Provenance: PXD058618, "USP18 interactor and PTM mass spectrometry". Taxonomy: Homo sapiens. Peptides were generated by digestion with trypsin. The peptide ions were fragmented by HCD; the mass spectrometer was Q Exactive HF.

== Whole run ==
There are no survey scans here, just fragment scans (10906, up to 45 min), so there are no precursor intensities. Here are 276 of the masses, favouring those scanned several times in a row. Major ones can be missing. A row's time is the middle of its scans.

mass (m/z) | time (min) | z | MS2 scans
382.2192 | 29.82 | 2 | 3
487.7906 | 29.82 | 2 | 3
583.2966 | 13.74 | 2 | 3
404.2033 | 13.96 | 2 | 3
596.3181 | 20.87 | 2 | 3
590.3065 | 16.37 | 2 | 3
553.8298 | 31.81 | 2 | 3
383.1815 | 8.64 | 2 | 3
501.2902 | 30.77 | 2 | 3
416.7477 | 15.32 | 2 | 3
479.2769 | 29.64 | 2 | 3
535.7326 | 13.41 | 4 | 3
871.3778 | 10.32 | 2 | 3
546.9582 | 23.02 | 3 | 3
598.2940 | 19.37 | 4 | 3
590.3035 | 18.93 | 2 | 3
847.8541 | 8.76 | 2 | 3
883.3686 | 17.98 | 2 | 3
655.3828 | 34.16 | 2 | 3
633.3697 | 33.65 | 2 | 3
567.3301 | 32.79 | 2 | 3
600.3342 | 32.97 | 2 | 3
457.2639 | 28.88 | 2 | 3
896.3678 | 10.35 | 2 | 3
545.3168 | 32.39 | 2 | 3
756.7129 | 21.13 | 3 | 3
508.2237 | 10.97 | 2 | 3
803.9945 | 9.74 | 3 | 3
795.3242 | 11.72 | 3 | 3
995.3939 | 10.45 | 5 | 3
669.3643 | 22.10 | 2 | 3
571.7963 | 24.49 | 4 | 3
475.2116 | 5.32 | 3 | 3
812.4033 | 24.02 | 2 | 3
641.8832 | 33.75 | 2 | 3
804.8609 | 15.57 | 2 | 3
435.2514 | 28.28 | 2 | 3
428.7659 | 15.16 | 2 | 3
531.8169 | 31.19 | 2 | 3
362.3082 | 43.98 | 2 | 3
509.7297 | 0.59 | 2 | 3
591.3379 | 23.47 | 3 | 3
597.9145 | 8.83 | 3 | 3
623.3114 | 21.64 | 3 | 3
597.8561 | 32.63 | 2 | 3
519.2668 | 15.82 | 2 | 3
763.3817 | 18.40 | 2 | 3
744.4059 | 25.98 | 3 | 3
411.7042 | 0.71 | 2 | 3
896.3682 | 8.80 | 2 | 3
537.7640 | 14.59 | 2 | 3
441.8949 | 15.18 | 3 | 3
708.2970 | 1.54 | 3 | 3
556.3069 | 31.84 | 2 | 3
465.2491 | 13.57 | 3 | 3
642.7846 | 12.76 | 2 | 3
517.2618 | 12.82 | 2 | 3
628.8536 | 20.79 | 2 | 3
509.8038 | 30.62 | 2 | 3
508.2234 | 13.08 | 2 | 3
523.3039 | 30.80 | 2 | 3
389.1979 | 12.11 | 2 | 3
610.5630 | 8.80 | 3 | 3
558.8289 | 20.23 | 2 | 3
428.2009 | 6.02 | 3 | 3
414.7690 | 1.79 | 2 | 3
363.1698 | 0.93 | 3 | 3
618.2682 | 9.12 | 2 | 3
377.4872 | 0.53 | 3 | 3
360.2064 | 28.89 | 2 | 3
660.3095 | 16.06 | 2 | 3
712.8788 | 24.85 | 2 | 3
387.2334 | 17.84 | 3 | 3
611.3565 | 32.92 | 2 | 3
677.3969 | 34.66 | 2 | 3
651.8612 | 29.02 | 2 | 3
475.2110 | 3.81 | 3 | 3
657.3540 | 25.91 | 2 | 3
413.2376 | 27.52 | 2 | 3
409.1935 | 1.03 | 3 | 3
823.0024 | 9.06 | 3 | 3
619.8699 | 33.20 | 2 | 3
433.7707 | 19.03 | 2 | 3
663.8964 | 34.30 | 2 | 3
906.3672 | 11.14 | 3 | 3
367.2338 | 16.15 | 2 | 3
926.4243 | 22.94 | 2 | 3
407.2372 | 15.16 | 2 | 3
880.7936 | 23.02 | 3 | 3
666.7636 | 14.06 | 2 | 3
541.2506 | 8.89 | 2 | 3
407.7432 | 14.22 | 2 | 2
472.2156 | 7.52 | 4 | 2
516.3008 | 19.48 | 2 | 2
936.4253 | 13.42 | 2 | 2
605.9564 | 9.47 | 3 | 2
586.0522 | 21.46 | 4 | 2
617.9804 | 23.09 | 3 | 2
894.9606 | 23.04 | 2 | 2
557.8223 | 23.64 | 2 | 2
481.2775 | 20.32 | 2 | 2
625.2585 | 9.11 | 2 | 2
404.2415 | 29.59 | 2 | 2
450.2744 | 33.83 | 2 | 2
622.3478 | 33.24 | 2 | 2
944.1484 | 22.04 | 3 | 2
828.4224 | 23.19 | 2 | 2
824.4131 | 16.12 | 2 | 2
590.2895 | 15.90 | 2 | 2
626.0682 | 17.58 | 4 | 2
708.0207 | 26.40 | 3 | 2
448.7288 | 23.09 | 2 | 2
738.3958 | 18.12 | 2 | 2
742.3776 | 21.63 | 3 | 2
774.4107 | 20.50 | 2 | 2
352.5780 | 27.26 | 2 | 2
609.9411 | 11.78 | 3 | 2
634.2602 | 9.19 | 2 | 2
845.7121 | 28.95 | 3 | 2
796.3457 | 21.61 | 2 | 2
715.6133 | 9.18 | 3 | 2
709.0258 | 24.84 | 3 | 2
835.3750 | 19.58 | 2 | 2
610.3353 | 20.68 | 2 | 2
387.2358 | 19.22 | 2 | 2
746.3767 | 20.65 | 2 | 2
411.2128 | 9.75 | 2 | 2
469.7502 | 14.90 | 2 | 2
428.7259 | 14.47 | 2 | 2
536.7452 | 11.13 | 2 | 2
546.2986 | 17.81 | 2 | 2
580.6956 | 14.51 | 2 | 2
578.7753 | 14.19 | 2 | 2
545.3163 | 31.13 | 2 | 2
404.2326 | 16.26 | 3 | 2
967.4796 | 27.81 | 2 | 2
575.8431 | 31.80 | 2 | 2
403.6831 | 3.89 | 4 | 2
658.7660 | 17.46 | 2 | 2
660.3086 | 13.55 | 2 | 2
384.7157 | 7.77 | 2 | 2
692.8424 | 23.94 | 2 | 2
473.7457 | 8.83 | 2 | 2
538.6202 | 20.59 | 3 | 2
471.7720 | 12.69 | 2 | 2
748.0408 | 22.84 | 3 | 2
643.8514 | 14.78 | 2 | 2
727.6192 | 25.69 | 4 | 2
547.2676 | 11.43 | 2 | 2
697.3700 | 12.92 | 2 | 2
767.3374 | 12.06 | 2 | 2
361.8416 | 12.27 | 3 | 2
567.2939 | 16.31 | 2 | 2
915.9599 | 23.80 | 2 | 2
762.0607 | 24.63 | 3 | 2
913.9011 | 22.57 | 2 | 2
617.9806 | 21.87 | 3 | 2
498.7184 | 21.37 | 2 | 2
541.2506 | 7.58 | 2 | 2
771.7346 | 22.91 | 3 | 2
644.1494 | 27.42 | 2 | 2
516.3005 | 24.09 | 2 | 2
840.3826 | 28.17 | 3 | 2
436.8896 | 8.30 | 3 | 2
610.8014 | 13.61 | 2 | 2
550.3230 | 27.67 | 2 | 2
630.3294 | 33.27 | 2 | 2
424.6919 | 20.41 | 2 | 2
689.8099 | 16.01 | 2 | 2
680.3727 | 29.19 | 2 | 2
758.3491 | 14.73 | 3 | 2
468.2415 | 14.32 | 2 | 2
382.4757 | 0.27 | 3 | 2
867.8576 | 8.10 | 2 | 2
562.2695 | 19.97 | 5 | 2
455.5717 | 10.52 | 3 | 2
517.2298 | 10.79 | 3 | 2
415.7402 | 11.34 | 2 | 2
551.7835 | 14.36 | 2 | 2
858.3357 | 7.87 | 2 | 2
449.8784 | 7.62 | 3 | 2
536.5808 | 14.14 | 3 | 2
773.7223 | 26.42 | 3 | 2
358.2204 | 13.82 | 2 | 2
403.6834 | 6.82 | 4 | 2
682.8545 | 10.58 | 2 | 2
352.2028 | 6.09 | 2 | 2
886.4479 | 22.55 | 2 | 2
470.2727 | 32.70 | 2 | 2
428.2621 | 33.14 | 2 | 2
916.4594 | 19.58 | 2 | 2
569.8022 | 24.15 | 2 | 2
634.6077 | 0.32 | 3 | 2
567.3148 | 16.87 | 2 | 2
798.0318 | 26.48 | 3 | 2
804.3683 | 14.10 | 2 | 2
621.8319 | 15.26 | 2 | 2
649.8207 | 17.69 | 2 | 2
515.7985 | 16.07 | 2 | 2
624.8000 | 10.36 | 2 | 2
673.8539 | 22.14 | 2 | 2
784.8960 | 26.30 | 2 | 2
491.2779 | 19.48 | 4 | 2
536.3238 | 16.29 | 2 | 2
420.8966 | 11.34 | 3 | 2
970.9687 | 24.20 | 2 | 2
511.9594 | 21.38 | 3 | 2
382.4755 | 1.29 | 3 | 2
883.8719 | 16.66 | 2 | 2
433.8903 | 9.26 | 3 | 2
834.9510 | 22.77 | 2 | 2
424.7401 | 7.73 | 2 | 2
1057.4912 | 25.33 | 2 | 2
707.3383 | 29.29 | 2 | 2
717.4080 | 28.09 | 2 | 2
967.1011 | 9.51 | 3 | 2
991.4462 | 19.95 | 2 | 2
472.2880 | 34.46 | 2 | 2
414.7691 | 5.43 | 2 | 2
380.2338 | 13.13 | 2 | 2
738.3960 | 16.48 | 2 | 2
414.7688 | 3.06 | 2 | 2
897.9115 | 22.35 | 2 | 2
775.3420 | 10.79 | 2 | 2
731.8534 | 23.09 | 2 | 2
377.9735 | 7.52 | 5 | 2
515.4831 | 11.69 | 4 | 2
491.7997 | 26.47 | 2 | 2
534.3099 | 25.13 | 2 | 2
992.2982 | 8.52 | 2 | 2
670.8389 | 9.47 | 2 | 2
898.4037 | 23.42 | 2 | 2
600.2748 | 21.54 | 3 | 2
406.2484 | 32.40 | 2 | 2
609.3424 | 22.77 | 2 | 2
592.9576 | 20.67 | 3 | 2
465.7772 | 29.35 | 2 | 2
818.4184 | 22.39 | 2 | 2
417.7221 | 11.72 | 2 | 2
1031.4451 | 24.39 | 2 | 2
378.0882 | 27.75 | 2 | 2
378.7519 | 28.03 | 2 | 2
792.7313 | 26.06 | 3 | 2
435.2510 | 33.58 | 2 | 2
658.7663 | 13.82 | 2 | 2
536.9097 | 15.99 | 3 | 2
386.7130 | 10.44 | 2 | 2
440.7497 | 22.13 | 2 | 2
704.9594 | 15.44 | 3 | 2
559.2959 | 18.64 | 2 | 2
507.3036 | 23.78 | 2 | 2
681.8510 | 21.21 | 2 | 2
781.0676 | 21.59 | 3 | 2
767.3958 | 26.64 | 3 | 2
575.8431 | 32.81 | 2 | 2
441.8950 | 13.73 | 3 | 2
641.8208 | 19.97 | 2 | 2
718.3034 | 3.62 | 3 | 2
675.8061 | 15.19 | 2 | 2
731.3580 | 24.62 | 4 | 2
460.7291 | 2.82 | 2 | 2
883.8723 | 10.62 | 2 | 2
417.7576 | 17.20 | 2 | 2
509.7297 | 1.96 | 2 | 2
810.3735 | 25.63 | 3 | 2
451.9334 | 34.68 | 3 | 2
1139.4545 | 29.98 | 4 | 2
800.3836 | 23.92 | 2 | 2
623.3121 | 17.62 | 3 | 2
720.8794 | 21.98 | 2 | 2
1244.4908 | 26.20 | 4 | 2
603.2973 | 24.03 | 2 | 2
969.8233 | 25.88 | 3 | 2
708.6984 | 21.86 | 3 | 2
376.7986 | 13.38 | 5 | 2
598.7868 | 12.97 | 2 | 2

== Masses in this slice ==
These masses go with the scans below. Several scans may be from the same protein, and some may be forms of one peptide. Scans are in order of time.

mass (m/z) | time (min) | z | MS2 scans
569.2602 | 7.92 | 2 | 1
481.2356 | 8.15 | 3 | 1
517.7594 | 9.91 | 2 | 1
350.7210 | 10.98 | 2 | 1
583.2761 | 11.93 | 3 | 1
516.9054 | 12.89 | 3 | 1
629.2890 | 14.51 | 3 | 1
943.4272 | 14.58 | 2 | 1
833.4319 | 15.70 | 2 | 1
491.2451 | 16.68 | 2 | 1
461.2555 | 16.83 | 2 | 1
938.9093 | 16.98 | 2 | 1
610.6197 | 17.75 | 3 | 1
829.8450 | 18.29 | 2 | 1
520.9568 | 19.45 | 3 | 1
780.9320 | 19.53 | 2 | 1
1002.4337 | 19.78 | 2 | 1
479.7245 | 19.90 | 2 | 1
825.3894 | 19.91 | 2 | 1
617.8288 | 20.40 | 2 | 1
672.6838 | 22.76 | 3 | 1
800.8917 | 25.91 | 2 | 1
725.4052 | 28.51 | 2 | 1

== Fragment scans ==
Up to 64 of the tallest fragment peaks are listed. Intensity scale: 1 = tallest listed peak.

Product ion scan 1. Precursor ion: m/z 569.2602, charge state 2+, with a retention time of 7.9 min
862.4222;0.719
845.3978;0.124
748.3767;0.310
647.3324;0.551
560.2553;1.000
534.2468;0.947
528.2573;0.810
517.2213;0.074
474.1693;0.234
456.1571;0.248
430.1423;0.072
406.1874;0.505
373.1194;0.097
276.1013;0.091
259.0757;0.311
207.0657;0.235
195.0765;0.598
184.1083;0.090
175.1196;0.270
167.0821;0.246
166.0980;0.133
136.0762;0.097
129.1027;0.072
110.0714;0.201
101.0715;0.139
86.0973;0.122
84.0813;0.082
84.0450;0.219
Interpretation: QM(+15.99)NTLQC(+57.02)AR
Confidence: 99%
Marked peaks: [(84.0450, "immonium Q-NH3"), (86.0973, "immonium L/I"), (101.0715, "a1"), (175.1196, "y1"), (259.0757, "b2-NH3"), (276.1013, "b2"), (373.1194, "b3-NH3"), (406.1874, "y3"), (474.1693, "b4-NH3"), (517.2213, "y4-NH3"), (534.2468, "y4"), (560.2553, "parent-H2O++"), (647.3324, "y5"), (748.3767, "y6"), (845.3978, "y7-NH3"), (862.4222, "y7")]

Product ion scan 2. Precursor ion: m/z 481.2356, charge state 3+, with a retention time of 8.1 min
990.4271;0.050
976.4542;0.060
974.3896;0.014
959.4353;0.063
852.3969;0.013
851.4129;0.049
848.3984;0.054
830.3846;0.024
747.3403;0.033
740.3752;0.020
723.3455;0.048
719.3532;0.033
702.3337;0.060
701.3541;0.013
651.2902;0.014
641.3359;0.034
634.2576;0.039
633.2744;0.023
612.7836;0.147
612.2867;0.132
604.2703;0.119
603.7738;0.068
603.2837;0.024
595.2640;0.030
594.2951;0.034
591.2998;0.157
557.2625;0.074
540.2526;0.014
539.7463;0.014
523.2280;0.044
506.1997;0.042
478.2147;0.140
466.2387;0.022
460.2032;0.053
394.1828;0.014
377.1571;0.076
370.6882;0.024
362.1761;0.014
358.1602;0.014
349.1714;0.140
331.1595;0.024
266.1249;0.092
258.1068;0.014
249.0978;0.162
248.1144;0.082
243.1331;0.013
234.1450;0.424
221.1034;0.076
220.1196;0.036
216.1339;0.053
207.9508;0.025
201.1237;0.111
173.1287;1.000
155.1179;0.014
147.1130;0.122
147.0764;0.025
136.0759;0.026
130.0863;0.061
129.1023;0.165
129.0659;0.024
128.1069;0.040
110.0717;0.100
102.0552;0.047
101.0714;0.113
Interpretation: SLQHQEQLEDSK
Confidence: 99%
Marked peaks: [(101.0714, "immonium Q"), (102.0552, "immonium E"), (110.0717, "immonium H"), (129.1023, "y1-H2O"), (130.0863, "y1-NH3"), (147.1130, "y1"), (173.1287, "a2"), (201.1237, "b2"), (216.1339, "y2-H2O"), (234.1450, "y2"), (243.1331, "int. LE"), (258.1068, "int. QE"), (266.1249, "int. QH"), (331.1595, "y3-H2O"), (349.1714, "y3"), (358.1602, "int. LED"), (362.1761, "b6++"), (394.1828, "int. QHQ"), (460.2032, "y4-H2O"), (466.2387, "b4"), (478.2147, "y4"), (523.2280, "int. QHQE"), (557.2625, "y9++"), (591.2998, "y5"), (594.2951, "b5"), (612.2867, "y10-H2O++"), (612.7836, "y10-NH3++"), (701.3541, "y6-H2O"), (702.3337, "y6-NH3"), (719.3532, "y6"), (723.3455, "b6"), (830.3846, "y7-H2O"), (848.3984, "y7"), (851.4129, "b7"), (959.4353, "y8-NH3"), (976.4542, "y8")]

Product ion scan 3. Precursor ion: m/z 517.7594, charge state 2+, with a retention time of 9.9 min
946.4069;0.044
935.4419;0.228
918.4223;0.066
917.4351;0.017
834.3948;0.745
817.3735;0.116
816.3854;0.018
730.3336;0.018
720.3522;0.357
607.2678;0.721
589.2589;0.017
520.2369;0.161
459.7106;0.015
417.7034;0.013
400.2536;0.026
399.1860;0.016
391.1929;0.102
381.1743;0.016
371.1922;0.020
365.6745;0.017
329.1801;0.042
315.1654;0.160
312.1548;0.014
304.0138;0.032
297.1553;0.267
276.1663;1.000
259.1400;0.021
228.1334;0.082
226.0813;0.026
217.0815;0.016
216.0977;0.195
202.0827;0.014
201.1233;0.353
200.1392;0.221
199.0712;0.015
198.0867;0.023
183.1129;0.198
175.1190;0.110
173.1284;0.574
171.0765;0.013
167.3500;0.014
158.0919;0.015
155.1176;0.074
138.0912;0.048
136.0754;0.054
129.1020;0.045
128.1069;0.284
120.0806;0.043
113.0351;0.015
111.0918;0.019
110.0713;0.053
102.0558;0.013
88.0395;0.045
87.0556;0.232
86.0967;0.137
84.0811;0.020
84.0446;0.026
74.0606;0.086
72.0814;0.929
Interpretation: VTNLSEDTR
Confidence: 99%
Marked peaks: [(72.0814, "immonium V"), (74.0606, "immonium T"), (84.0446, "immonium E-H2O"), (86.0967, "immonium L/I"), (87.0556, "immonium N"), (88.0395, "immonium D"), (102.0558, "immonium E"), (158.0919, "y1-NH3"), (173.1284, "a2"), (175.1190, "y1"), (183.1129, "b2-H2O"), (198.0867, "int. TN-H2O"), (199.0712, "int. SE-H2O"), (200.1392, "int. NL-CO"), (201.1233, "b2"), (216.0977, "int. TN"), (217.0815, "int. SE"), (228.1334, "int. NL"), (259.1400, "y2-NH3"), (276.1663, "y2"), (297.1553, "b3-H2O"), (315.1654, "b3"), (329.1801, "int. TNL"), (391.1929, "y3"), (417.7034, "y7++"), (459.7106, "y8-NH3++"), (520.2369, "y4"), (589.2589, "y5-H2O"), (607.2678, "y5"), (720.3522, "y6"), (816.3854, "y7-H2O"), (817.3735, "y7-NH3"), (834.3948, "y7"), (917.4351, "y8-H2O"), (918.4223, "y8-NH3"), (935.4419, "y8")]

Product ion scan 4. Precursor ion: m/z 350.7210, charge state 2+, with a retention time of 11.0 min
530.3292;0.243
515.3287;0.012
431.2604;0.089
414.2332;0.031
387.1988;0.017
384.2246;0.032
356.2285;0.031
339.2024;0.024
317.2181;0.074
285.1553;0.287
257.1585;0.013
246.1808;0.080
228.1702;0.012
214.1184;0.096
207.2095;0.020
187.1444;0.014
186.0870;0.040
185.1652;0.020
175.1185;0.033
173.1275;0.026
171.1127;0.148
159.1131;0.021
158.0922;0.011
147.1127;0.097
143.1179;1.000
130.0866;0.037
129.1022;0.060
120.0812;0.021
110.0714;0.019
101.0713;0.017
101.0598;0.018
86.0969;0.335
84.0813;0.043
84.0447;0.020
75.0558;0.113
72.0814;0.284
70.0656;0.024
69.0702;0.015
Interpretation: GIVNAVK
Confidence: 95%
Marked peaks: [(72.0814, "immonium V"), (84.0813, "immonium K-NH3"), (86.0969, "immonium L/I"), (129.1022, "y1-H2O"), (130.0866, "y1-NH3"), (143.1179, "a2"), (147.1127, "y1"), (158.0922, "int. NA-CO"), (171.1127, "b2"), (186.0870, "int. NA"), (214.1184, "int. VN"), (228.1702, "y2-H2O"), (246.1808, "y2"), (257.1585, "y5-NH3++"), (285.1553, "int. VNA"), (317.2181, "y3"), (356.2285, "a4"), (384.2246, "b4"), (414.2332, "y4-NH3"), (431.2604, "y4"), (530.3292, "y5")]

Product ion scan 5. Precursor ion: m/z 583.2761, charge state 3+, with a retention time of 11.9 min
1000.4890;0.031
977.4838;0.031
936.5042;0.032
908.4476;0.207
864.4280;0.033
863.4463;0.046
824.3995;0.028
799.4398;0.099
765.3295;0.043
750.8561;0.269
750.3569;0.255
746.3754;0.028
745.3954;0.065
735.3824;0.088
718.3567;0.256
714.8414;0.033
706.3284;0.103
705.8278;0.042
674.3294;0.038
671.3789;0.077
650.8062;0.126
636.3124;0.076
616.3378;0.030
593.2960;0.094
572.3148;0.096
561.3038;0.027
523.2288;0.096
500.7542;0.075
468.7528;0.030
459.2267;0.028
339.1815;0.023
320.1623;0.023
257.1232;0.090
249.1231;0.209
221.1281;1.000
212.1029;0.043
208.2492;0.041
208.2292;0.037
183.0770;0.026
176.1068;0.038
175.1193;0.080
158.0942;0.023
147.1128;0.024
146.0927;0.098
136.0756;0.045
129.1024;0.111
Interpretation: TFAQDGQHQVLSM(+15.99)NR
Confidence: 99%
Marked peaks: [(158.0942, "y1-NH3"), (175.1193, "y1"), (221.1281, "a2"), (249.1231, "b2"), (320.1623, "b3"), (468.7528, "y8-CH4SO++"), (500.7542, "y8++"), (523.2288, "y4"), (572.3148, "y5-CH4SO"), (593.2960, "y10++"), (636.3124, "y5"), (650.8062, "y11++"), (705.8278, "y12-H2O++"), (706.3284, "y12-NH3++"), (714.8414, "y12++"), (718.3567, "y6-NH3"), (735.3824, "y6"), (750.3569, "y13++"), (750.8561, "y13++ isotope"), (799.4398, "y7-CH4SO"), (863.4463, "y7"), (936.5042, "y8-CH4SO"), (1000.4890, "y8")]

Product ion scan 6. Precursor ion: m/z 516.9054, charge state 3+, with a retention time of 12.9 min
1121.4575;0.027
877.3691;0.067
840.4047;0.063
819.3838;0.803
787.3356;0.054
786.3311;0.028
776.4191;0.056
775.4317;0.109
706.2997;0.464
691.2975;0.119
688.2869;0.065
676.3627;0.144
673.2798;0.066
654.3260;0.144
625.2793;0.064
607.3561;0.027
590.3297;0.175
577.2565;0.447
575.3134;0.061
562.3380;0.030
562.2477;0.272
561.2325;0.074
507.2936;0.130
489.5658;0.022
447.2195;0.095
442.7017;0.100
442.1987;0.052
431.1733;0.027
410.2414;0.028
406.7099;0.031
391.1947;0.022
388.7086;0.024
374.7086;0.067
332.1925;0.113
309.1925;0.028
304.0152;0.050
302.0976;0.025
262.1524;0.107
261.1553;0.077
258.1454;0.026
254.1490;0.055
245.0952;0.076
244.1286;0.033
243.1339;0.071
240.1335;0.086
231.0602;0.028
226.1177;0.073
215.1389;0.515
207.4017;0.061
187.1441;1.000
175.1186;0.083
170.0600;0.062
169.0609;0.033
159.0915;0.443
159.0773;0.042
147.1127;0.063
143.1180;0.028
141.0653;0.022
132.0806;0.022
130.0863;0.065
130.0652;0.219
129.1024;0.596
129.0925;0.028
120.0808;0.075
Interpretation: EGIKPM(+15.99)WEDDANK
Confidence: 99%
Marked peaks: [(129.1024, "y1-H2O"), (130.0863, "y1-NH3"), (147.1127, "y1"), (159.0773, "a2"), (159.0915, "immonium W"), (169.0609, "b2-H2O"), (244.1286, "y2-NH3"), (254.1490, "b5-H2O++"), (261.1553, "y2"), (302.0976, "int. DDA"), (332.1925, "y3"), (410.2414, "b4-H2O"), (431.1733, "int. PM(+15.99)W"), (447.2195, "y4"), (507.2936, "b5-H2O"), (561.2325, "y9++"), (562.2477, "y5"), (625.2793, "y10++"), (654.3260, "b6-H2O"), (673.2798, "y6-H2O"), (840.4047, "b7-H2O"), (877.3691, "y7"), (1121.4575, "y9")]
Likely also present: TLLEGEESR (2+), giving y1 175.1186, b2 215.1389, y2 262.1524, y3 391.1947, y5 577.2565, y6 706.2997, y7 819.3838

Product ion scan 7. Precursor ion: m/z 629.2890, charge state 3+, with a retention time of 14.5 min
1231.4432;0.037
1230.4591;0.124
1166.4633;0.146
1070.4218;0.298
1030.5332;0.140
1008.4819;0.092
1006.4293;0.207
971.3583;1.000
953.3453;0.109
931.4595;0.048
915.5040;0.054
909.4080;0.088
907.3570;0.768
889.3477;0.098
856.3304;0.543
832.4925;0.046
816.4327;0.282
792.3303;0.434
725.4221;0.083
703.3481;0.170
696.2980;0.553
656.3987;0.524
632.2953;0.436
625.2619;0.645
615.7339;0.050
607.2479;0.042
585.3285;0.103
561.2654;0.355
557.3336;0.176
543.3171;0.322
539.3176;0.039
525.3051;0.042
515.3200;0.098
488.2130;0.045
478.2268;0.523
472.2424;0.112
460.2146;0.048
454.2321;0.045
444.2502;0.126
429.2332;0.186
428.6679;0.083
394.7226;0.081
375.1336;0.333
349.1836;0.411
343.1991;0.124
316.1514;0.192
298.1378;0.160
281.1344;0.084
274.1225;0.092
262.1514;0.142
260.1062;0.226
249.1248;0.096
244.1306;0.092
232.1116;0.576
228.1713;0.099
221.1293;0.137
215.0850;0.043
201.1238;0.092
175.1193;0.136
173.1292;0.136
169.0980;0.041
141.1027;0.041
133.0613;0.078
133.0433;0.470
Interpretation: VKDSLIC(+57.02)VDC(+57.02)AM(+15.99)ESSR
Confidence: 99%
Marked peaks: [(133.0433, "immonium C(cam)"), (173.1292, "int. SL-CO"), (175.1193, "y1"), (201.1238, "int. SL"), (228.1713, "b2"), (232.1116, "int. C(+57.02)V-CO"), (244.1306, "int. KD"), (260.1062, "int. C(+57.02)V"), (262.1514, "y2"), (274.1225, "int. IC(+57.02)"), (298.1378, "int. DSL-H2O"), (316.1514, "int. DSL"), (343.1991, "b3"), (349.1836, "y3"), (375.1336, "int. C(+57.02)VD"), (428.6679, "y7++"), (429.2332, "int. DSLI"), (460.2146, "y4-H2O"), (478.2268, "y4"), (515.3200, "a5"), (525.3051, "b5-H2O"), (543.3171, "b5"), (561.2654, "y5-CH4SO"), (607.2479, "y5-H2O"), (615.7339, "y10++"), (625.2619, "y5"), (656.3987, "b6"), (696.2980, "y6"), (792.3303, "y7-CH4SO"), (816.4327, "b7"), (856.3304, "y7"), (907.3570, "y8-CH4SO"), (915.5040, "b8"), (953.3453, "y8-H2O"), (971.3583, "y8"), (1006.4293, "y9-CH4SO"), (1030.5332, "b9"), (1070.4218, "y9"), (1166.4633, "y10-CH4SO"), (1230.4591, "y10")]

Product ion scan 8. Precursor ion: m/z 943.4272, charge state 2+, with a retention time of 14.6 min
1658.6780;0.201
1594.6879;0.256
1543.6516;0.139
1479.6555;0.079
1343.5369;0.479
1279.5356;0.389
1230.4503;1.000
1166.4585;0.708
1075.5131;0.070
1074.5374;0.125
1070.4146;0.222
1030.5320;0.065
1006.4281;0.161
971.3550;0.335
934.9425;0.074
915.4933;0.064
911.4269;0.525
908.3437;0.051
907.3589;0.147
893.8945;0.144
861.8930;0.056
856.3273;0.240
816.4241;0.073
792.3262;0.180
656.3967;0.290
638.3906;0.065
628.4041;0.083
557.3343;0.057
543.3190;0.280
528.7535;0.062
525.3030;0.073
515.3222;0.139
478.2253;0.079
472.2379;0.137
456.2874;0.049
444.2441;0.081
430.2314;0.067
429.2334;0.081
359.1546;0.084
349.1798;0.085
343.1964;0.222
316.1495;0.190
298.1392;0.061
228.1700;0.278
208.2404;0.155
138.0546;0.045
The same neutral mass as scan 7, at another charge and at about the same time. Shared peaks include scan 7's b8, b9, y3, y4, y7, y8, y9 and y10.
Interpretation: VKDSLIC(+57.02)VDC(+57.02)AM(+15.99)ESSR
Confidence: 99%
Marked peaks: [(228.1700, "b2"), (298.1392, "int. DSL-H2O"), (316.1495, "int. DSL"), (343.1964, "b3"), (349.1798, "y3"), (429.2334, "int. DSLI"), (430.2314, "b4"), (444.2441, "int. KDSL"), (478.2253, "y4"), (525.3030, "b5-H2O"), (543.3190, "b5"), (628.4041, "a6"), (638.3906, "b6-H2O"), (656.3967, "b6"), (792.3262, "y7-CH4SO"), (816.4241, "b7"), (856.3273, "y7"), (861.8930, "y15-CH4SO++"), (893.8945, "y15++"), (907.3589, "y8-CH4SO"), (911.4269, "parent-CH4SO++"), (915.4933, "b8"), (971.3550, "y8"), (1006.4281, "y9-CH4SO"), (1030.5320, "b9"), (1070.4146, "y9"), (1166.4585, "y10-CH4SO"), (1230.4503, "y10"), (1279.5356, "y11-CH4SO"), (1343.5369, "y11"), (1479.6555, "y13-CH4SO"), (1543.6516, "y13"), (1594.6879, "y14-CH4SO"), (1658.6780, "y14")]

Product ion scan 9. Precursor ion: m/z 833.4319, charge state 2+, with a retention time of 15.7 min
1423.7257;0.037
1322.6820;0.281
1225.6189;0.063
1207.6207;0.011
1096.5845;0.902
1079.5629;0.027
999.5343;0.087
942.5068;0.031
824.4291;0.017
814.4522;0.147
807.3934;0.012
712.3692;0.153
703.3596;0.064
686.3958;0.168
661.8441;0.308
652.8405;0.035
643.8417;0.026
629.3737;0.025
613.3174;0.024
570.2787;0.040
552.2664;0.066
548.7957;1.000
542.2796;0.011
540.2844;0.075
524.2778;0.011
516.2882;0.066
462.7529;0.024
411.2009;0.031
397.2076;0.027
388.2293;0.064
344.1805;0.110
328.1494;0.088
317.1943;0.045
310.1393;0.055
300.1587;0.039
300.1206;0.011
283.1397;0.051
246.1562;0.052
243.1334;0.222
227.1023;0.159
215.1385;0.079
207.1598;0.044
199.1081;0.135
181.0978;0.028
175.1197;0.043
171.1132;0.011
Interpretation: LETPEPGQQGLQAAAR
Confidence: 99%
Marked peaks: [(171.1132, "int. GL"), (175.1197, "y1"), (181.0978, "int. TP-H2O"), (199.1081, "int. TP"), (215.1385, "a2"), (227.1023, "int. PE"), (243.1334, "b2"), (246.1562, "y2"), (283.1397, "int. PGQ"), (310.1393, "int. ETP-H2O"), (317.1943, "y3"), (328.1494, "int. ETP"), (344.1805, "b3"), (388.2293, "y4"), (411.2009, "int. PGQQ"), (516.2882, "y5"), (540.2844, "y11-NH3++"), (542.2796, "a5"), (548.7957, "y11++"), (552.2664, "b5-H2O"), (570.2787, "b5"), (613.3174, "y12++"), (629.3737, "y6"), (652.8405, "y13-H2O++"), (661.8441, "y13++"), (686.3958, "y7"), (703.3596, "y14-H2O++"), (712.3692, "y14++"), (814.4522, "y8"), (824.4291, "parent-H2O++"), (942.5068, "y9"), (999.5343, "y10"), (1079.5629, "y11-NH3"), (1096.5845, "y11"), (1207.6207, "y12-H2O"), (1225.6189, "y12"), (1322.6820, "y13"), (1423.7257, "y14")]

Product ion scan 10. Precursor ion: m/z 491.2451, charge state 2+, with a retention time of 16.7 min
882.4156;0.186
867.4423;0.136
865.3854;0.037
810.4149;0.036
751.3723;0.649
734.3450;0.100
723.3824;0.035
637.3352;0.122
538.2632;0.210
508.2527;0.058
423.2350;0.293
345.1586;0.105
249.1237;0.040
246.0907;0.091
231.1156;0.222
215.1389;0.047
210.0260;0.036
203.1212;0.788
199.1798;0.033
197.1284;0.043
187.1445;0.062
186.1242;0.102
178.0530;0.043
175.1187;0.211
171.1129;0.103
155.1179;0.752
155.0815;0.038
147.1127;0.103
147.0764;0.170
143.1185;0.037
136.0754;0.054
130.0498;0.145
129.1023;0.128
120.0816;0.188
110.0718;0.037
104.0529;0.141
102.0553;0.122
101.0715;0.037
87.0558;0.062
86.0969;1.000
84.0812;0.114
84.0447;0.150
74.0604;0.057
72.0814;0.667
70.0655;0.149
Interpretation: VMNVDFTR
Confidence: 99%
Marked peaks: [(72.0814, "immonium V"), (74.0604, "immonium T"), (87.0558, "immonium N"), (104.0529, "immonium M"), (120.0816, "immonium F"), (175.1187, "y1"), (203.1212, "a2"), (231.1156, "b2"), (246.0907, "int. MN"), (249.1237, "int. FT"), (345.1586, "b3"), (423.2350, "y3"), (538.2632, "y4"), (637.3352, "y5"), (734.3450, "y6-NH3"), (751.3723, "y6"), (865.3854, "y7-NH3"), (882.4156, "y7")]

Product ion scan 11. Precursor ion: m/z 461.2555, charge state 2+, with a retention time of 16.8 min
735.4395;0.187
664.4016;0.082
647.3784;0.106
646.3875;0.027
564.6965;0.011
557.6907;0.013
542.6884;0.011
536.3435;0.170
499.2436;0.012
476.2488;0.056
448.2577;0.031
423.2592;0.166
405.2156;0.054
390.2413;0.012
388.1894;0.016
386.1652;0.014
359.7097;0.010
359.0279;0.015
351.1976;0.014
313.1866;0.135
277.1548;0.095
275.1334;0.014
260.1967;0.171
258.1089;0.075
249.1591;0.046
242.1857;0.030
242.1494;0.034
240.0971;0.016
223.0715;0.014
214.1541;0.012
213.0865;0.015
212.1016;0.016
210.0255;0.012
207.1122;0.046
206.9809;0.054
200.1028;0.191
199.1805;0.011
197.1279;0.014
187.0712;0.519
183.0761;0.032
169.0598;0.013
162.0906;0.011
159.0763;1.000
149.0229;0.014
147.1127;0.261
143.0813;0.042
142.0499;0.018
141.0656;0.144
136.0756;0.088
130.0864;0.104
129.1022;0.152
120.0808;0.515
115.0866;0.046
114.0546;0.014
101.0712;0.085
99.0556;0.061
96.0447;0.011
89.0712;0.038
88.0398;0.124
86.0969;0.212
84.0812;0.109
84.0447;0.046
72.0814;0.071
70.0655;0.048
Interpretation: DAAQLYLK
Confidence: 99%
Marked peaks: [(84.0447, "immonium Q-NH3"), (84.0812, "immonium K-NH3"), (86.0969, "immonium L/I"), (88.0398, "a1"), (101.0712, "immonium Q"), (115.0866, "int. AA-CO"), (129.1022, "y1-H2O"), (130.0864, "y1-NH3"), (136.0756, "immonium Y"), (143.0813, "int. AA"), (147.1127, "y1"), (159.0763, "a2"), (169.0598, "b2-H2O"), (187.0712, "b2"), (200.1028, "int. AQ"), (214.1541, "int. QL-CO"), (240.0971, "b3-H2O"), (242.1494, "int. QL"), (242.1857, "y2-H2O"), (249.1591, "int. LY-CO"), (258.1089, "b3"), (260.1967, "y2"), (277.1548, "int. LY"), (313.1866, "int. AQL"), (359.7097, "y6-NH3++"), (386.1652, "b4"), (390.2413, "int. LYL"), (405.2156, "int. QLY"), (423.2592, "y3"), (476.2488, "int. AQLY"), (536.3435, "y4"), (647.3784, "y5-NH3"), (664.4016, "y5"), (735.4395, "y6")]

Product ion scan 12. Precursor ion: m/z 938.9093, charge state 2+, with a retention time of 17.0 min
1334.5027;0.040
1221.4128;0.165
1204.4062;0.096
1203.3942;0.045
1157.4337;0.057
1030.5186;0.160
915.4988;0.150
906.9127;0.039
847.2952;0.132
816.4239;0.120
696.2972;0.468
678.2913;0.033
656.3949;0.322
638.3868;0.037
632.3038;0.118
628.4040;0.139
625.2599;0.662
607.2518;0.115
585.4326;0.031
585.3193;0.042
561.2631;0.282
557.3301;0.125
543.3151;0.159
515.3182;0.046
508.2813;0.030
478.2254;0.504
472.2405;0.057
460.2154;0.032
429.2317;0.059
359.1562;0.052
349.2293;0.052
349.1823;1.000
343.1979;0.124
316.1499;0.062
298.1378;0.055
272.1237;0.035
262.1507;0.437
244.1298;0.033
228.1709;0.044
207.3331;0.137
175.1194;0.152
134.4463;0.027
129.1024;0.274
Against scan 8, this peptide measures about 9.04 Da lighter. Shared peaks include scan 8's b3, b5, b6, b7, b8, b9, y3 and y4. Moved by the same mass: that scan's y7 to 847.2952, y10 to 1221.4128, y11 to 1334.5027.
Interpretation: VKDSLIC(+57.02)VDC(+47.98)AM(+15.99)ESSR
Confidence: 85%
Next best: KVDSLIC(+57.02)VDC(+47.98)AM(+15.99)ESSR (prob. 5%)
Two adjacent residues could be the other way round.
Marked peaks (best match): [(175.1194, "y1"), (228.1709, "b2"), (244.1298, "int. KD"), (262.1507, "y2"), (298.1378, "int. DSL-H2O"), (316.1499, "int. DSL"), (343.1979, "b3"), (349.1823, "y3"), (429.2317, "int. DSLI"), (460.2154, "y4-H2O"), (478.2254, "y4"), (515.3182, "a5"), (543.3151, "b5"), (561.2631, "y5-CH4SO"), (607.2518, "y5-H2O"), (625.2599, "y5"), (628.4040, "a6"), (632.3038, "y6-CH4SO"), (638.3868, "b6-H2O"), (656.3949, "b6"), (678.2913, "y6-H2O"), (696.2972, "y6"), (816.4239, "b7"), (847.2952, "y7"), (906.9127, "parent-CH4SO++"), (915.4988, "b8"), (1030.5186, "b9"), (1203.3942, "y10-H2O"), (1204.4062, "y10-NH3"), (1221.4128, "y10"), (1334.5027, "y11")]

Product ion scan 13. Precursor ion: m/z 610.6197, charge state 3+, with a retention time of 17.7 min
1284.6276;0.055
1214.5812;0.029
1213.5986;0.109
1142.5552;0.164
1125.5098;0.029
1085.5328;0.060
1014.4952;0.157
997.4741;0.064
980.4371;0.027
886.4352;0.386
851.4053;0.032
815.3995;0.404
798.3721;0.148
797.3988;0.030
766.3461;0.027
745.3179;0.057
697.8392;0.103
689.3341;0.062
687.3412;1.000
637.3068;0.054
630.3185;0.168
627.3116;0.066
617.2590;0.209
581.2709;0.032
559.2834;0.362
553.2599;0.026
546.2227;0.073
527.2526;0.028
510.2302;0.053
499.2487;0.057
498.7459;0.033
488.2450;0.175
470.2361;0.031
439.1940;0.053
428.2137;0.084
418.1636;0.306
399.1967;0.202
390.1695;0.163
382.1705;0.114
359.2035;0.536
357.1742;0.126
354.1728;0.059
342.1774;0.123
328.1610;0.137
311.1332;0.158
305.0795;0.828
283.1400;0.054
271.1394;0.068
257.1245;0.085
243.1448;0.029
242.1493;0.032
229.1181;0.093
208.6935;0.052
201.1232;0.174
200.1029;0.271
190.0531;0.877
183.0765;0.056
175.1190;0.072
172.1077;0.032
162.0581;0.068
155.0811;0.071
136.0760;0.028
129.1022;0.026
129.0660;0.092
Interpretation: (+42.01)-M(+15.99)DLQAAGAQAQGAAEPSR
Confidence: 99%
Marked peaks: [(129.0660, "int. AG"), (162.0581, "a1"), (172.1077, "int. QA-CO"), (175.1190, "y1"), (190.0531, "b1"), (200.1029, "int. QA"), (201.1232, "int. DL-CO"), (229.1181, "int. DL"), (242.1493, "int. LQ"), (257.1245, "int. GAQ"), (271.1394, "y5-H2O++"), (305.0795, "b2"), (328.1610, "int. QAQ"), (342.1774, "y3-NH3"), (357.1742, "int. DLQ"), (359.2035, "y3"), (390.1695, "a3"), (399.1967, "y8-H2O++"), (418.1636, "b3"), (428.2137, "int. DLQA"), (470.2361, "y4-H2O"), (488.2450, "y4"), (498.7459, "y10-H2O++"), (546.2227, "b4"), (553.2599, "b5-CH4SO"), (559.2834, "y5"), (617.2590, "b5"), (630.3185, "y6"), (687.3412, "y7"), (697.8392, "y15-H2O++"), (745.3179, "b7"), (798.3721, "y8-NH3"), (815.3995, "y8"), (886.4352, "y9"), (997.4741, "y10-NH3"), (1014.4952, "y10"), (1085.5328, "y11"), (1142.5552, "y12"), (1213.5986, "y13"), (1284.6276, "y14")]

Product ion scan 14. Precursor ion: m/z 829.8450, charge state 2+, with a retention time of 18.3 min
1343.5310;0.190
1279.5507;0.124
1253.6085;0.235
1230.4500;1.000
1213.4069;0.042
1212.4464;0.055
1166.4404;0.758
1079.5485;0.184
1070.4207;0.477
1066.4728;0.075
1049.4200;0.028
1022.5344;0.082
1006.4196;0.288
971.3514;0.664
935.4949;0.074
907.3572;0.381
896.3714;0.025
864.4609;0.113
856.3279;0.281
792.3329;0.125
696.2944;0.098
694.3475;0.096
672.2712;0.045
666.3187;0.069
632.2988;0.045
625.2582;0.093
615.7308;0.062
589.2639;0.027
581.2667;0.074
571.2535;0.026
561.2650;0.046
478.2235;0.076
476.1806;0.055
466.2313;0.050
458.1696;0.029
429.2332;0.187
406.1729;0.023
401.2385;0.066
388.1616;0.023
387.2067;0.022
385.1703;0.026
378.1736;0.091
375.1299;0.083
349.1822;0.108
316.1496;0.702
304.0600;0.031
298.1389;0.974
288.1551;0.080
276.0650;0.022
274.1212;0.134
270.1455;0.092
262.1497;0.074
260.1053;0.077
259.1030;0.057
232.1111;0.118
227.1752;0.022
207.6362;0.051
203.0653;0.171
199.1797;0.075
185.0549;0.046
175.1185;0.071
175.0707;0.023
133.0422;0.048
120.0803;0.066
Against scan 8, the neutral mass is about 227.16 Da lighter. The peaks in common include that scan's y3, y4, y7, y8, y9, y10 and y11. Moved by the same mass: that scan's b4 to 203.0653 (b2 here), b5 to 316.1496 (b3 here), b6 to 429.2332 (b4 here), b7 to 589.2639 (b5 here).
Interpretation: DSLIC(+57.02)VDC(+57.02)AM(+15.99)ESSR
Confidence: 99%
Marked peaks: [(133.0422, "immonium C(cam)"), (175.0707, "a2"), (175.1185, "y1"), (185.0549, "b2-H2O"), (199.1797, "int. LI-CO"), (203.0653, "b2"), (227.1752, "int. LI"), (232.1111, "int. C(+57.02)V-CO"), (260.1053, "int. C(+57.02)V"), (262.1497, "y2"), (274.1212, "int. IC(+57.02)"), (276.0650, "int. DC(+57.02)"), (288.1551, "a3"), (298.1389, "b3-H2O"), (316.1496, "b3"), (349.1822, "y3"), (375.1299, "int. C(+57.02)VD"), (387.2067, "int. LIC(+57.02)"), (401.2385, "a4"), (429.2332, "b4"), (478.2235, "y4"), (561.2650, "a5"), (571.2535, "b5-H2O"), (589.2639, "b5"), (615.7308, "y10++"), (625.2582, "y5"), (632.2988, "y6-CH4SO"), (672.2712, "y11++"), (696.2944, "y6"), (792.3329, "y7-CH4SO"), (856.3279, "y7"), (907.3572, "y8-CH4SO"), (971.3514, "y8"), (1006.4196, "y9-CH4SO"), (1070.4207, "y9"), (1212.4464, "y10-H2O"), (1230.4500, "y10"), (1343.5310, "y11")]

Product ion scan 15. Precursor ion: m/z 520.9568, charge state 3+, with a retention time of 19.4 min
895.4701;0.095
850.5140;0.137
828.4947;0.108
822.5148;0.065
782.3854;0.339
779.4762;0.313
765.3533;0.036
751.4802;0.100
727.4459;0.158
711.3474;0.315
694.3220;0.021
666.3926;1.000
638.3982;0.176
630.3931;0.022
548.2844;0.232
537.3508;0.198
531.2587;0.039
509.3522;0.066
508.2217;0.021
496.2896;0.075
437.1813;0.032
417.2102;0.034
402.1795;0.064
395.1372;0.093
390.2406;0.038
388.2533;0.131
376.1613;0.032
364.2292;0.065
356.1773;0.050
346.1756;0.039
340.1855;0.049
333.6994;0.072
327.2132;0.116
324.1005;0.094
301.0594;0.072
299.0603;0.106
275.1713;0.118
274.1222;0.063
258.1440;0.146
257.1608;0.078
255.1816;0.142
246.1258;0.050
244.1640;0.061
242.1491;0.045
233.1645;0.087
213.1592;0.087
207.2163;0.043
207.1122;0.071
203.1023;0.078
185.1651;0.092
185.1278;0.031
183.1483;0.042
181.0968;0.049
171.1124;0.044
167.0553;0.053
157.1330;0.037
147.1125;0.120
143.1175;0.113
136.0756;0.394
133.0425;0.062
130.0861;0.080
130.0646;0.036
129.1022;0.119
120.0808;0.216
Interpretation: AVRPLELAYC(+57.02)LQK
Confidence: 99%
Marked peaks: [(129.1022, "y1-H2O"), (130.0861, "y1-NH3"), (133.0425, "immonium C(cam)"), (136.0756, "immonium Y"), (143.1175, "a2"), (147.1125, "y1"), (157.1330, "int. LA-CO"), (171.1124, "b2"), (185.1278, "int. LA"), (242.1491, "int. LQ"), (246.1258, "int. C(+57.02)L-CO"), (257.1608, "y2-H2O"), (258.1440, "y2-NH3"), (274.1222, "int. C(+57.02)L"), (275.1713, "y2"), (324.1005, "int. YC(+57.02)"), (327.2132, "b3"), (333.6994, "b6++"), (340.1855, "int. PLE"), (356.1773, "y5++"), (388.2533, "y3"), (390.2406, "b7++"), (395.1372, "int. AYC(+57.02)"), (402.1795, "int. C(+57.02)LQ"), (437.1813, "int. YC(+57.02)L"), (496.2896, "int. RPLE"), (508.2217, "int. LAYC(+57.02)"), (509.3522, "a5"), (531.2587, "y4-NH3"), (537.3508, "b5"), (548.2844, "y4"), (638.3982, "a6"), (666.3926, "b6"), (694.3220, "y5-NH3"), (711.3474, "y5"), (751.4802, "a7"), (765.3533, "y6-NH3"), (779.4762, "b7"), (782.3854, "y6"), (822.5148, "a8"), (850.5140, "b8"), (895.4701, "y7")]

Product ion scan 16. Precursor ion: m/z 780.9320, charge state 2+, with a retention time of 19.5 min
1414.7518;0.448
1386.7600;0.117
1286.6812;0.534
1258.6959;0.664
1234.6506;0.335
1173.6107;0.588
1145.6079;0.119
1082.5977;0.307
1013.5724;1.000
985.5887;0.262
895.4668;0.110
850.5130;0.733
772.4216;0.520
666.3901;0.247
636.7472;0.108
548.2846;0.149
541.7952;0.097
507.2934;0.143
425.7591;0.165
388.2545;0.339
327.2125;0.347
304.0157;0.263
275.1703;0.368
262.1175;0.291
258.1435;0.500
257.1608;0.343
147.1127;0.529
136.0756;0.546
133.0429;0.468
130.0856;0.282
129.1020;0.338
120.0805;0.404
The same neutral mass as scan 15, in a different charge state and at about the same time. Recurring here: scan 15's b3, b6, b8, y1, y2, y3, y4 and y7.
Interpretation: AVRPLELAYC(+57.02)LQK
Confidence: 99%
Marked peaks: [(129.1020, "y1-H2O"), (130.0856, "y1-NH3"), (133.0429, "immonium C(cam)"), (136.0756, "immonium Y"), (147.1127, "y1"), (257.1608, "y2-H2O"), (258.1435, "y2-NH3"), (275.1703, "y2"), (327.2125, "b3"), (388.2545, "y3"), (425.7591, "b8++"), (507.2934, "b9++"), (548.2846, "y4"), (666.3901, "b6"), (772.4216, "parent-NH3++"), (850.5130, "b8"), (895.4668, "y7"), (1013.5724, "b9"), (1145.6079, "a10"), (1173.6107, "b10"), (1234.6506, "y10"), (1258.6959, "a11"), (1286.6812, "b11"), (1386.7600, "a12"), (1414.7518, "b12")]

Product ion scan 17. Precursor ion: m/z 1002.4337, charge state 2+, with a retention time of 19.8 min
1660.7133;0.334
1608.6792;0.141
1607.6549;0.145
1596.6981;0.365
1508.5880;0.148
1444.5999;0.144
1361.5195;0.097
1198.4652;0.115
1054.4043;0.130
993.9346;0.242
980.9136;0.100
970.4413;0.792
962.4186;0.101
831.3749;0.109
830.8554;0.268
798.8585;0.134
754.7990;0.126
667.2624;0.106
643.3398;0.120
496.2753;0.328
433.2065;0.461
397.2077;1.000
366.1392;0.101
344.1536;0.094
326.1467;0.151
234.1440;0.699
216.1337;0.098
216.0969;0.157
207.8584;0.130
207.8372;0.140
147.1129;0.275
Interpretation: not identified

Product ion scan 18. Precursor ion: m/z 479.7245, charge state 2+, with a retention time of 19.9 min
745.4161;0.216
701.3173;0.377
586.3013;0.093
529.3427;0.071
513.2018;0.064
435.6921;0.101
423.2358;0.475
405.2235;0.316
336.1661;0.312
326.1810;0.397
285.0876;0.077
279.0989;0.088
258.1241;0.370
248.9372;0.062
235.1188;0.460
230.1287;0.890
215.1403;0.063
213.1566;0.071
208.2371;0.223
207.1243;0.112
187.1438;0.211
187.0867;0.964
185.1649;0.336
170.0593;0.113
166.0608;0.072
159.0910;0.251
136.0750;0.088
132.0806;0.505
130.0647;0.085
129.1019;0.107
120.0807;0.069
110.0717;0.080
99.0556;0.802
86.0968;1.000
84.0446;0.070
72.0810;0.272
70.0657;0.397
Interpretation: AWDYPHGL
Confidence: 98%
Marked peaks: [(70.0657, "immonium P"), (86.0968, "immonium L/I"), (110.0717, "immonium H"), (136.0750, "immonium Y"), (159.0910, "immonium W"), (207.1243, "int. PH-CO"), (230.1287, "a2"), (235.1188, "int. PH"), (258.1241, "b2"), (279.0989, "int. DY"), (326.1810, "y3"), (405.2235, "y4-H2O"), (423.2358, "y4"), (586.3013, "y5"), (701.3173, "y6")]

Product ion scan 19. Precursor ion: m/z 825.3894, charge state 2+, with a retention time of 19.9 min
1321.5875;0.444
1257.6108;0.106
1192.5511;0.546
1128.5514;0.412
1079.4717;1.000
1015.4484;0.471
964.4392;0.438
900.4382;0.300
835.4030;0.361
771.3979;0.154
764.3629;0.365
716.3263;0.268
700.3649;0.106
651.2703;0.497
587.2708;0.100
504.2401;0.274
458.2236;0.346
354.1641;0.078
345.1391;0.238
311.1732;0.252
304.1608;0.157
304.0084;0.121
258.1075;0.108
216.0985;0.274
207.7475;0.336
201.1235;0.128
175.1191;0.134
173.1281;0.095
Interpretation: LSQELDEAIM(+15.99)AEER
Confidence: 99%
Marked peaks: [(173.1281, "a2"), (175.1191, "y1"), (201.1235, "b2"), (216.0985, "int. SQ"), (258.1075, "int. QE"), (304.1608, "y2"), (311.1732, "b3-H2O"), (345.1391, "int. SQE"), (458.2236, "b4"), (504.2401, "y4"), (651.2703, "y5"), (700.3649, "y6-CH4SO"), (716.3263, "y12-H2O++"), (764.3629, "y6"), (771.3979, "y7-CH4SO"), (835.4030, "y7"), (900.4382, "y8-CH4SO"), (964.4392, "y8"), (1079.4717, "y9"), (1128.5514, "y10-CH4SO"), (1192.5511, "y10"), (1321.5875, "y11")]

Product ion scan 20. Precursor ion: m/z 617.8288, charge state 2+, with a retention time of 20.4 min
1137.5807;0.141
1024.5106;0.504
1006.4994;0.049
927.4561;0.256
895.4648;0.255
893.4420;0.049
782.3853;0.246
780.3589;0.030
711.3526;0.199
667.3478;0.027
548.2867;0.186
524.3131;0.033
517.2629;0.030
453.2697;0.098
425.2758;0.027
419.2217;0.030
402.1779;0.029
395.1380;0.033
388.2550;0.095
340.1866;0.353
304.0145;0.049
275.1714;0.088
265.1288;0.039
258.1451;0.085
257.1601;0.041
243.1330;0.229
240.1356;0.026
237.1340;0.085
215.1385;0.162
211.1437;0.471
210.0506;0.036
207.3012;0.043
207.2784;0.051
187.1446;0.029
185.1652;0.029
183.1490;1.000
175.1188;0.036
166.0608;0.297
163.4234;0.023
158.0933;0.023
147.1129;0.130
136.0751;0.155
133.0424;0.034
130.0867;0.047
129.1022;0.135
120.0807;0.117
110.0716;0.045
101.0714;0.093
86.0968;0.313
Relative to scan 15, the neutral mass is about 326.21 Da lighter. The peaks in common include scan 15's y1, y2, y3, y4, y5, y6 and y7. Moved by the same mass: scan 15's b5 to 211.1437 (b2 here), b6 to 340.1866 (b3 here), b7 to 453.2697 (b4 here), b8 to 524.3131 (b5 here).
Interpretation: PLELAYC(+57.02)LQK
Confidence: 99%
Marked peaks: [(86.0968, "immonium L/I"), (101.0714, "immonium Q"), (129.1022, "y1-H2O"), (130.0867, "y1-NH3"), (133.0424, "immonium C(cam)"), (136.0751, "immonium Y"), (147.1129, "y1"), (183.1490, "a2"), (211.1437, "b2"), (215.1385, "int. LE-CO"), (243.1330, "int. LE"), (257.1601, "y2-H2O"), (258.1451, "y2-NH3"), (275.1714, "y2"), (340.1866, "b3"), (388.2550, "y3"), (395.1380, "int. AYC(+57.02)"), (402.1779, "int. C(+57.02)LQ"), (425.2758, "a4"), (453.2697, "b4"), (524.3131, "b5"), (548.2867, "y4"), (711.3526, "y5"), (782.3853, "y6"), (895.4648, "y7"), (1006.4994, "y8-H2O"), (1024.5106, "y8")]

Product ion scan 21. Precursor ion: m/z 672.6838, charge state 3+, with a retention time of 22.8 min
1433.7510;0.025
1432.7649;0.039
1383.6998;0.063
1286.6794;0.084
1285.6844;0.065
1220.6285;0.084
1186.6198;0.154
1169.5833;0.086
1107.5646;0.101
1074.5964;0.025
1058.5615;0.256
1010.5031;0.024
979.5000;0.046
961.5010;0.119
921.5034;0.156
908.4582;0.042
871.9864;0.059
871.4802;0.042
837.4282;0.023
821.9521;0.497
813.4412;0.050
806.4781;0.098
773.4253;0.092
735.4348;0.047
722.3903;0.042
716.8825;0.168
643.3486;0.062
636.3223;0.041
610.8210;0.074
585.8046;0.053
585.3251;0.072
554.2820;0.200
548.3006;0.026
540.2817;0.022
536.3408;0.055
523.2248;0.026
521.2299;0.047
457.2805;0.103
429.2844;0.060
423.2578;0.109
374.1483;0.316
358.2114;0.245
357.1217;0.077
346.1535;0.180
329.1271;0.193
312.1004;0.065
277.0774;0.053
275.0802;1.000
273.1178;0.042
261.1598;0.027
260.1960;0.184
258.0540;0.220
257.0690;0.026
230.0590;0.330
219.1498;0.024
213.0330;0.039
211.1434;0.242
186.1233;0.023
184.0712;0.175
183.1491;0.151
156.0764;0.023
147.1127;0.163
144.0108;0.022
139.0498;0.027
Relative to scan 11, the neutral mass is about 1094.53 Da heavier. The peaks in common include scan 11's y1, y2, y3, y4 and y6.
Interpretation: C(+57.02)NVPLFVQHDAAQLYLK
Confidence: 99%
Marked peaks: [(147.1127, "y1"), (183.1491, "int. PL-CO"), (211.1434, "int. PL"), (257.0690, "b2-H2O"), (258.0540, "b2-NH3"), (260.1960, "y2"), (261.1598, "int. LF"), (275.0802, "b2"), (346.1535, "a3"), (357.1217, "b3-NH3"), (358.2114, "int. PLF"), (374.1483, "b3"), (423.2578, "y3"), (457.2805, "int. VPLF"), (536.3408, "y4"), (548.3006, "y14+++"), (643.3486, "y11++"), (716.8825, "y12++"), (735.4348, "y6"), (773.4253, "y13++"), (806.4781, "y7"), (813.4412, "y14-NH3++"), (821.9521, "y14++"), (871.4802, "y15++"), (871.9864, "y15++ isotope"), (921.5034, "y8"), (1058.5615, "y9"), (1169.5833, "y10-NH3"), (1186.6198, "y10"), (1285.6844, "y11"), (1286.6794, "y11 isotope"), (1432.7649, "y12")]

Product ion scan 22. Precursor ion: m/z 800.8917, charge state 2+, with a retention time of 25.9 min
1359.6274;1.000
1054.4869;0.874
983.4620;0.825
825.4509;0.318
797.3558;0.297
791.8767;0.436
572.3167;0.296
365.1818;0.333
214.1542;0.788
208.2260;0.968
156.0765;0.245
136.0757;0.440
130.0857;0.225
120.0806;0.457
Interpretation: QIGTFASVEQFW(+31.99)R
Confidence: 35%
Marked peaks: [(120.0806, "immonium F"), (214.1542, "a2"), (791.8767, "parent-H2O++"), (797.3558, "y5"), (983.4620, "y7"), (1054.4869, "y8"), (1359.6274, "y11")]

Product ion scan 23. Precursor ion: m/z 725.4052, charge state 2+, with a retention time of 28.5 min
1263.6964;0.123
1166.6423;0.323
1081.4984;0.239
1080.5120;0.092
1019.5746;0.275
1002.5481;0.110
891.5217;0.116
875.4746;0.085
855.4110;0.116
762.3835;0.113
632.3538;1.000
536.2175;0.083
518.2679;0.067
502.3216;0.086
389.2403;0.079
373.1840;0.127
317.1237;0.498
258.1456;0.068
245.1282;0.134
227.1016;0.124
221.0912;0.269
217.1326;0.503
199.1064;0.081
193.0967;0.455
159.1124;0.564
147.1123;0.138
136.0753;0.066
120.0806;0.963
Interpretation: SVPFQM(+31.99)LLLLEK
Confidence: 85%
Marked peaks: [(120.0806, "immonium F"), (147.1123, "y1"), (159.1124, "a2"), (217.1326, "int. PF-CO"), (245.1282, "int. PF"), (258.1456, "y2-H2O"), (373.1840, "int. PFQ"), (389.2403, "y3"), (502.3216, "y4"), (536.2175, "int. PFQM(+31.99)"), (632.3538, "y10++"), (762.3835, "int. PFQM(+31.99)LL"), (891.5217, "y7"), (1002.5481, "y8-NH3"), (1019.5746, "y8"), (1166.6423, "y9"), (1263.6964, "y10")]

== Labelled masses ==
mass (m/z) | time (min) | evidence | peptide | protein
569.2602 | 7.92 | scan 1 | QM(+15.99)NTLQC(+57.02)AR | SLC25A33
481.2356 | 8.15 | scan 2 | SLQHQEQLEDSK | PIMREG
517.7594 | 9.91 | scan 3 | VTNLSEDTR | EIF3G
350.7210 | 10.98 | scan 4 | GIVNAVK | NDUFA9
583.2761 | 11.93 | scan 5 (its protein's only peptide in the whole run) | TFAQDGQHQVLSM(+15.99)NR | TEFM (rests on one peptide)
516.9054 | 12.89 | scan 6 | EGIKPM(+15.99)WEDDANK | EIF4E2
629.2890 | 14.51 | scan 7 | VKDSLIC(+57.02)VDC(+57.02)AM(+15.99)ESSR | USP18
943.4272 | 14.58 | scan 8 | VKDSLIC(+57.02)VDC(+57.02)AM(+15.99)ESSR | USP18
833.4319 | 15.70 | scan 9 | LETPEPGQQGLQAAAR | PIMREG
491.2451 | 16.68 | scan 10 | VMNVDFTR | USP18
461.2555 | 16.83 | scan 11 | DAAQLYLK | USP18
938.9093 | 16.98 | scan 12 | VKDSLIC(+57.02)VDC(+47.98)AM(+15.99)ESSR | USP18
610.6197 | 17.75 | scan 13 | (+42.01)-M(+15.99)DLQAAGAQAQGAAEPSR | COPRS
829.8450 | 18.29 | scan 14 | DSLIC(+57.02)VDC(+57.02)AM(+15.99)ESSR | USP18
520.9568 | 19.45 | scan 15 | AVRPLELAYC(+57.02)LQK | USP18
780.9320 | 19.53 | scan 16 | AVRPLELAYC(+57.02)LQK | USP18
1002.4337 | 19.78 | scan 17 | not assigned | -
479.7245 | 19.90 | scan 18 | AWDYPHGL | USP18
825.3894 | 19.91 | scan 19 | LSQELDEAIM(+15.99)AEER | PIMREG
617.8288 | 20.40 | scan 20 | PLELAYC(+57.02)LQK | USP18
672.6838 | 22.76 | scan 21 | C(+57.02)NVPLFVQHDAAQLYLK | USP18
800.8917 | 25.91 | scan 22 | QIGTFASVEQFW(+31.99)R (only a guess) | EIF4E2, if the peptide is right
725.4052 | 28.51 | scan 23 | SVPFQM(+31.99)LLLLEK | USP18

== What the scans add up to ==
- Scans 2, 9 and 19: 3 peptides of Protein PIMREG (PIMREG, Q9BSJ6). These scans cover residues 16-27, 72-87 and 216-229 of its 248 residues.
- Scans 7, 8, 10, 11, 12, 14, 15, 16, 18, 20, 21 and 23: 9 peptides of Ubl carboxyl-terminal hydrolase 18 (USP18, Q9UMW8). These scans cover residues 47-54, 74-81, 98-109, 117-146 and 172-187 of its 372 residues.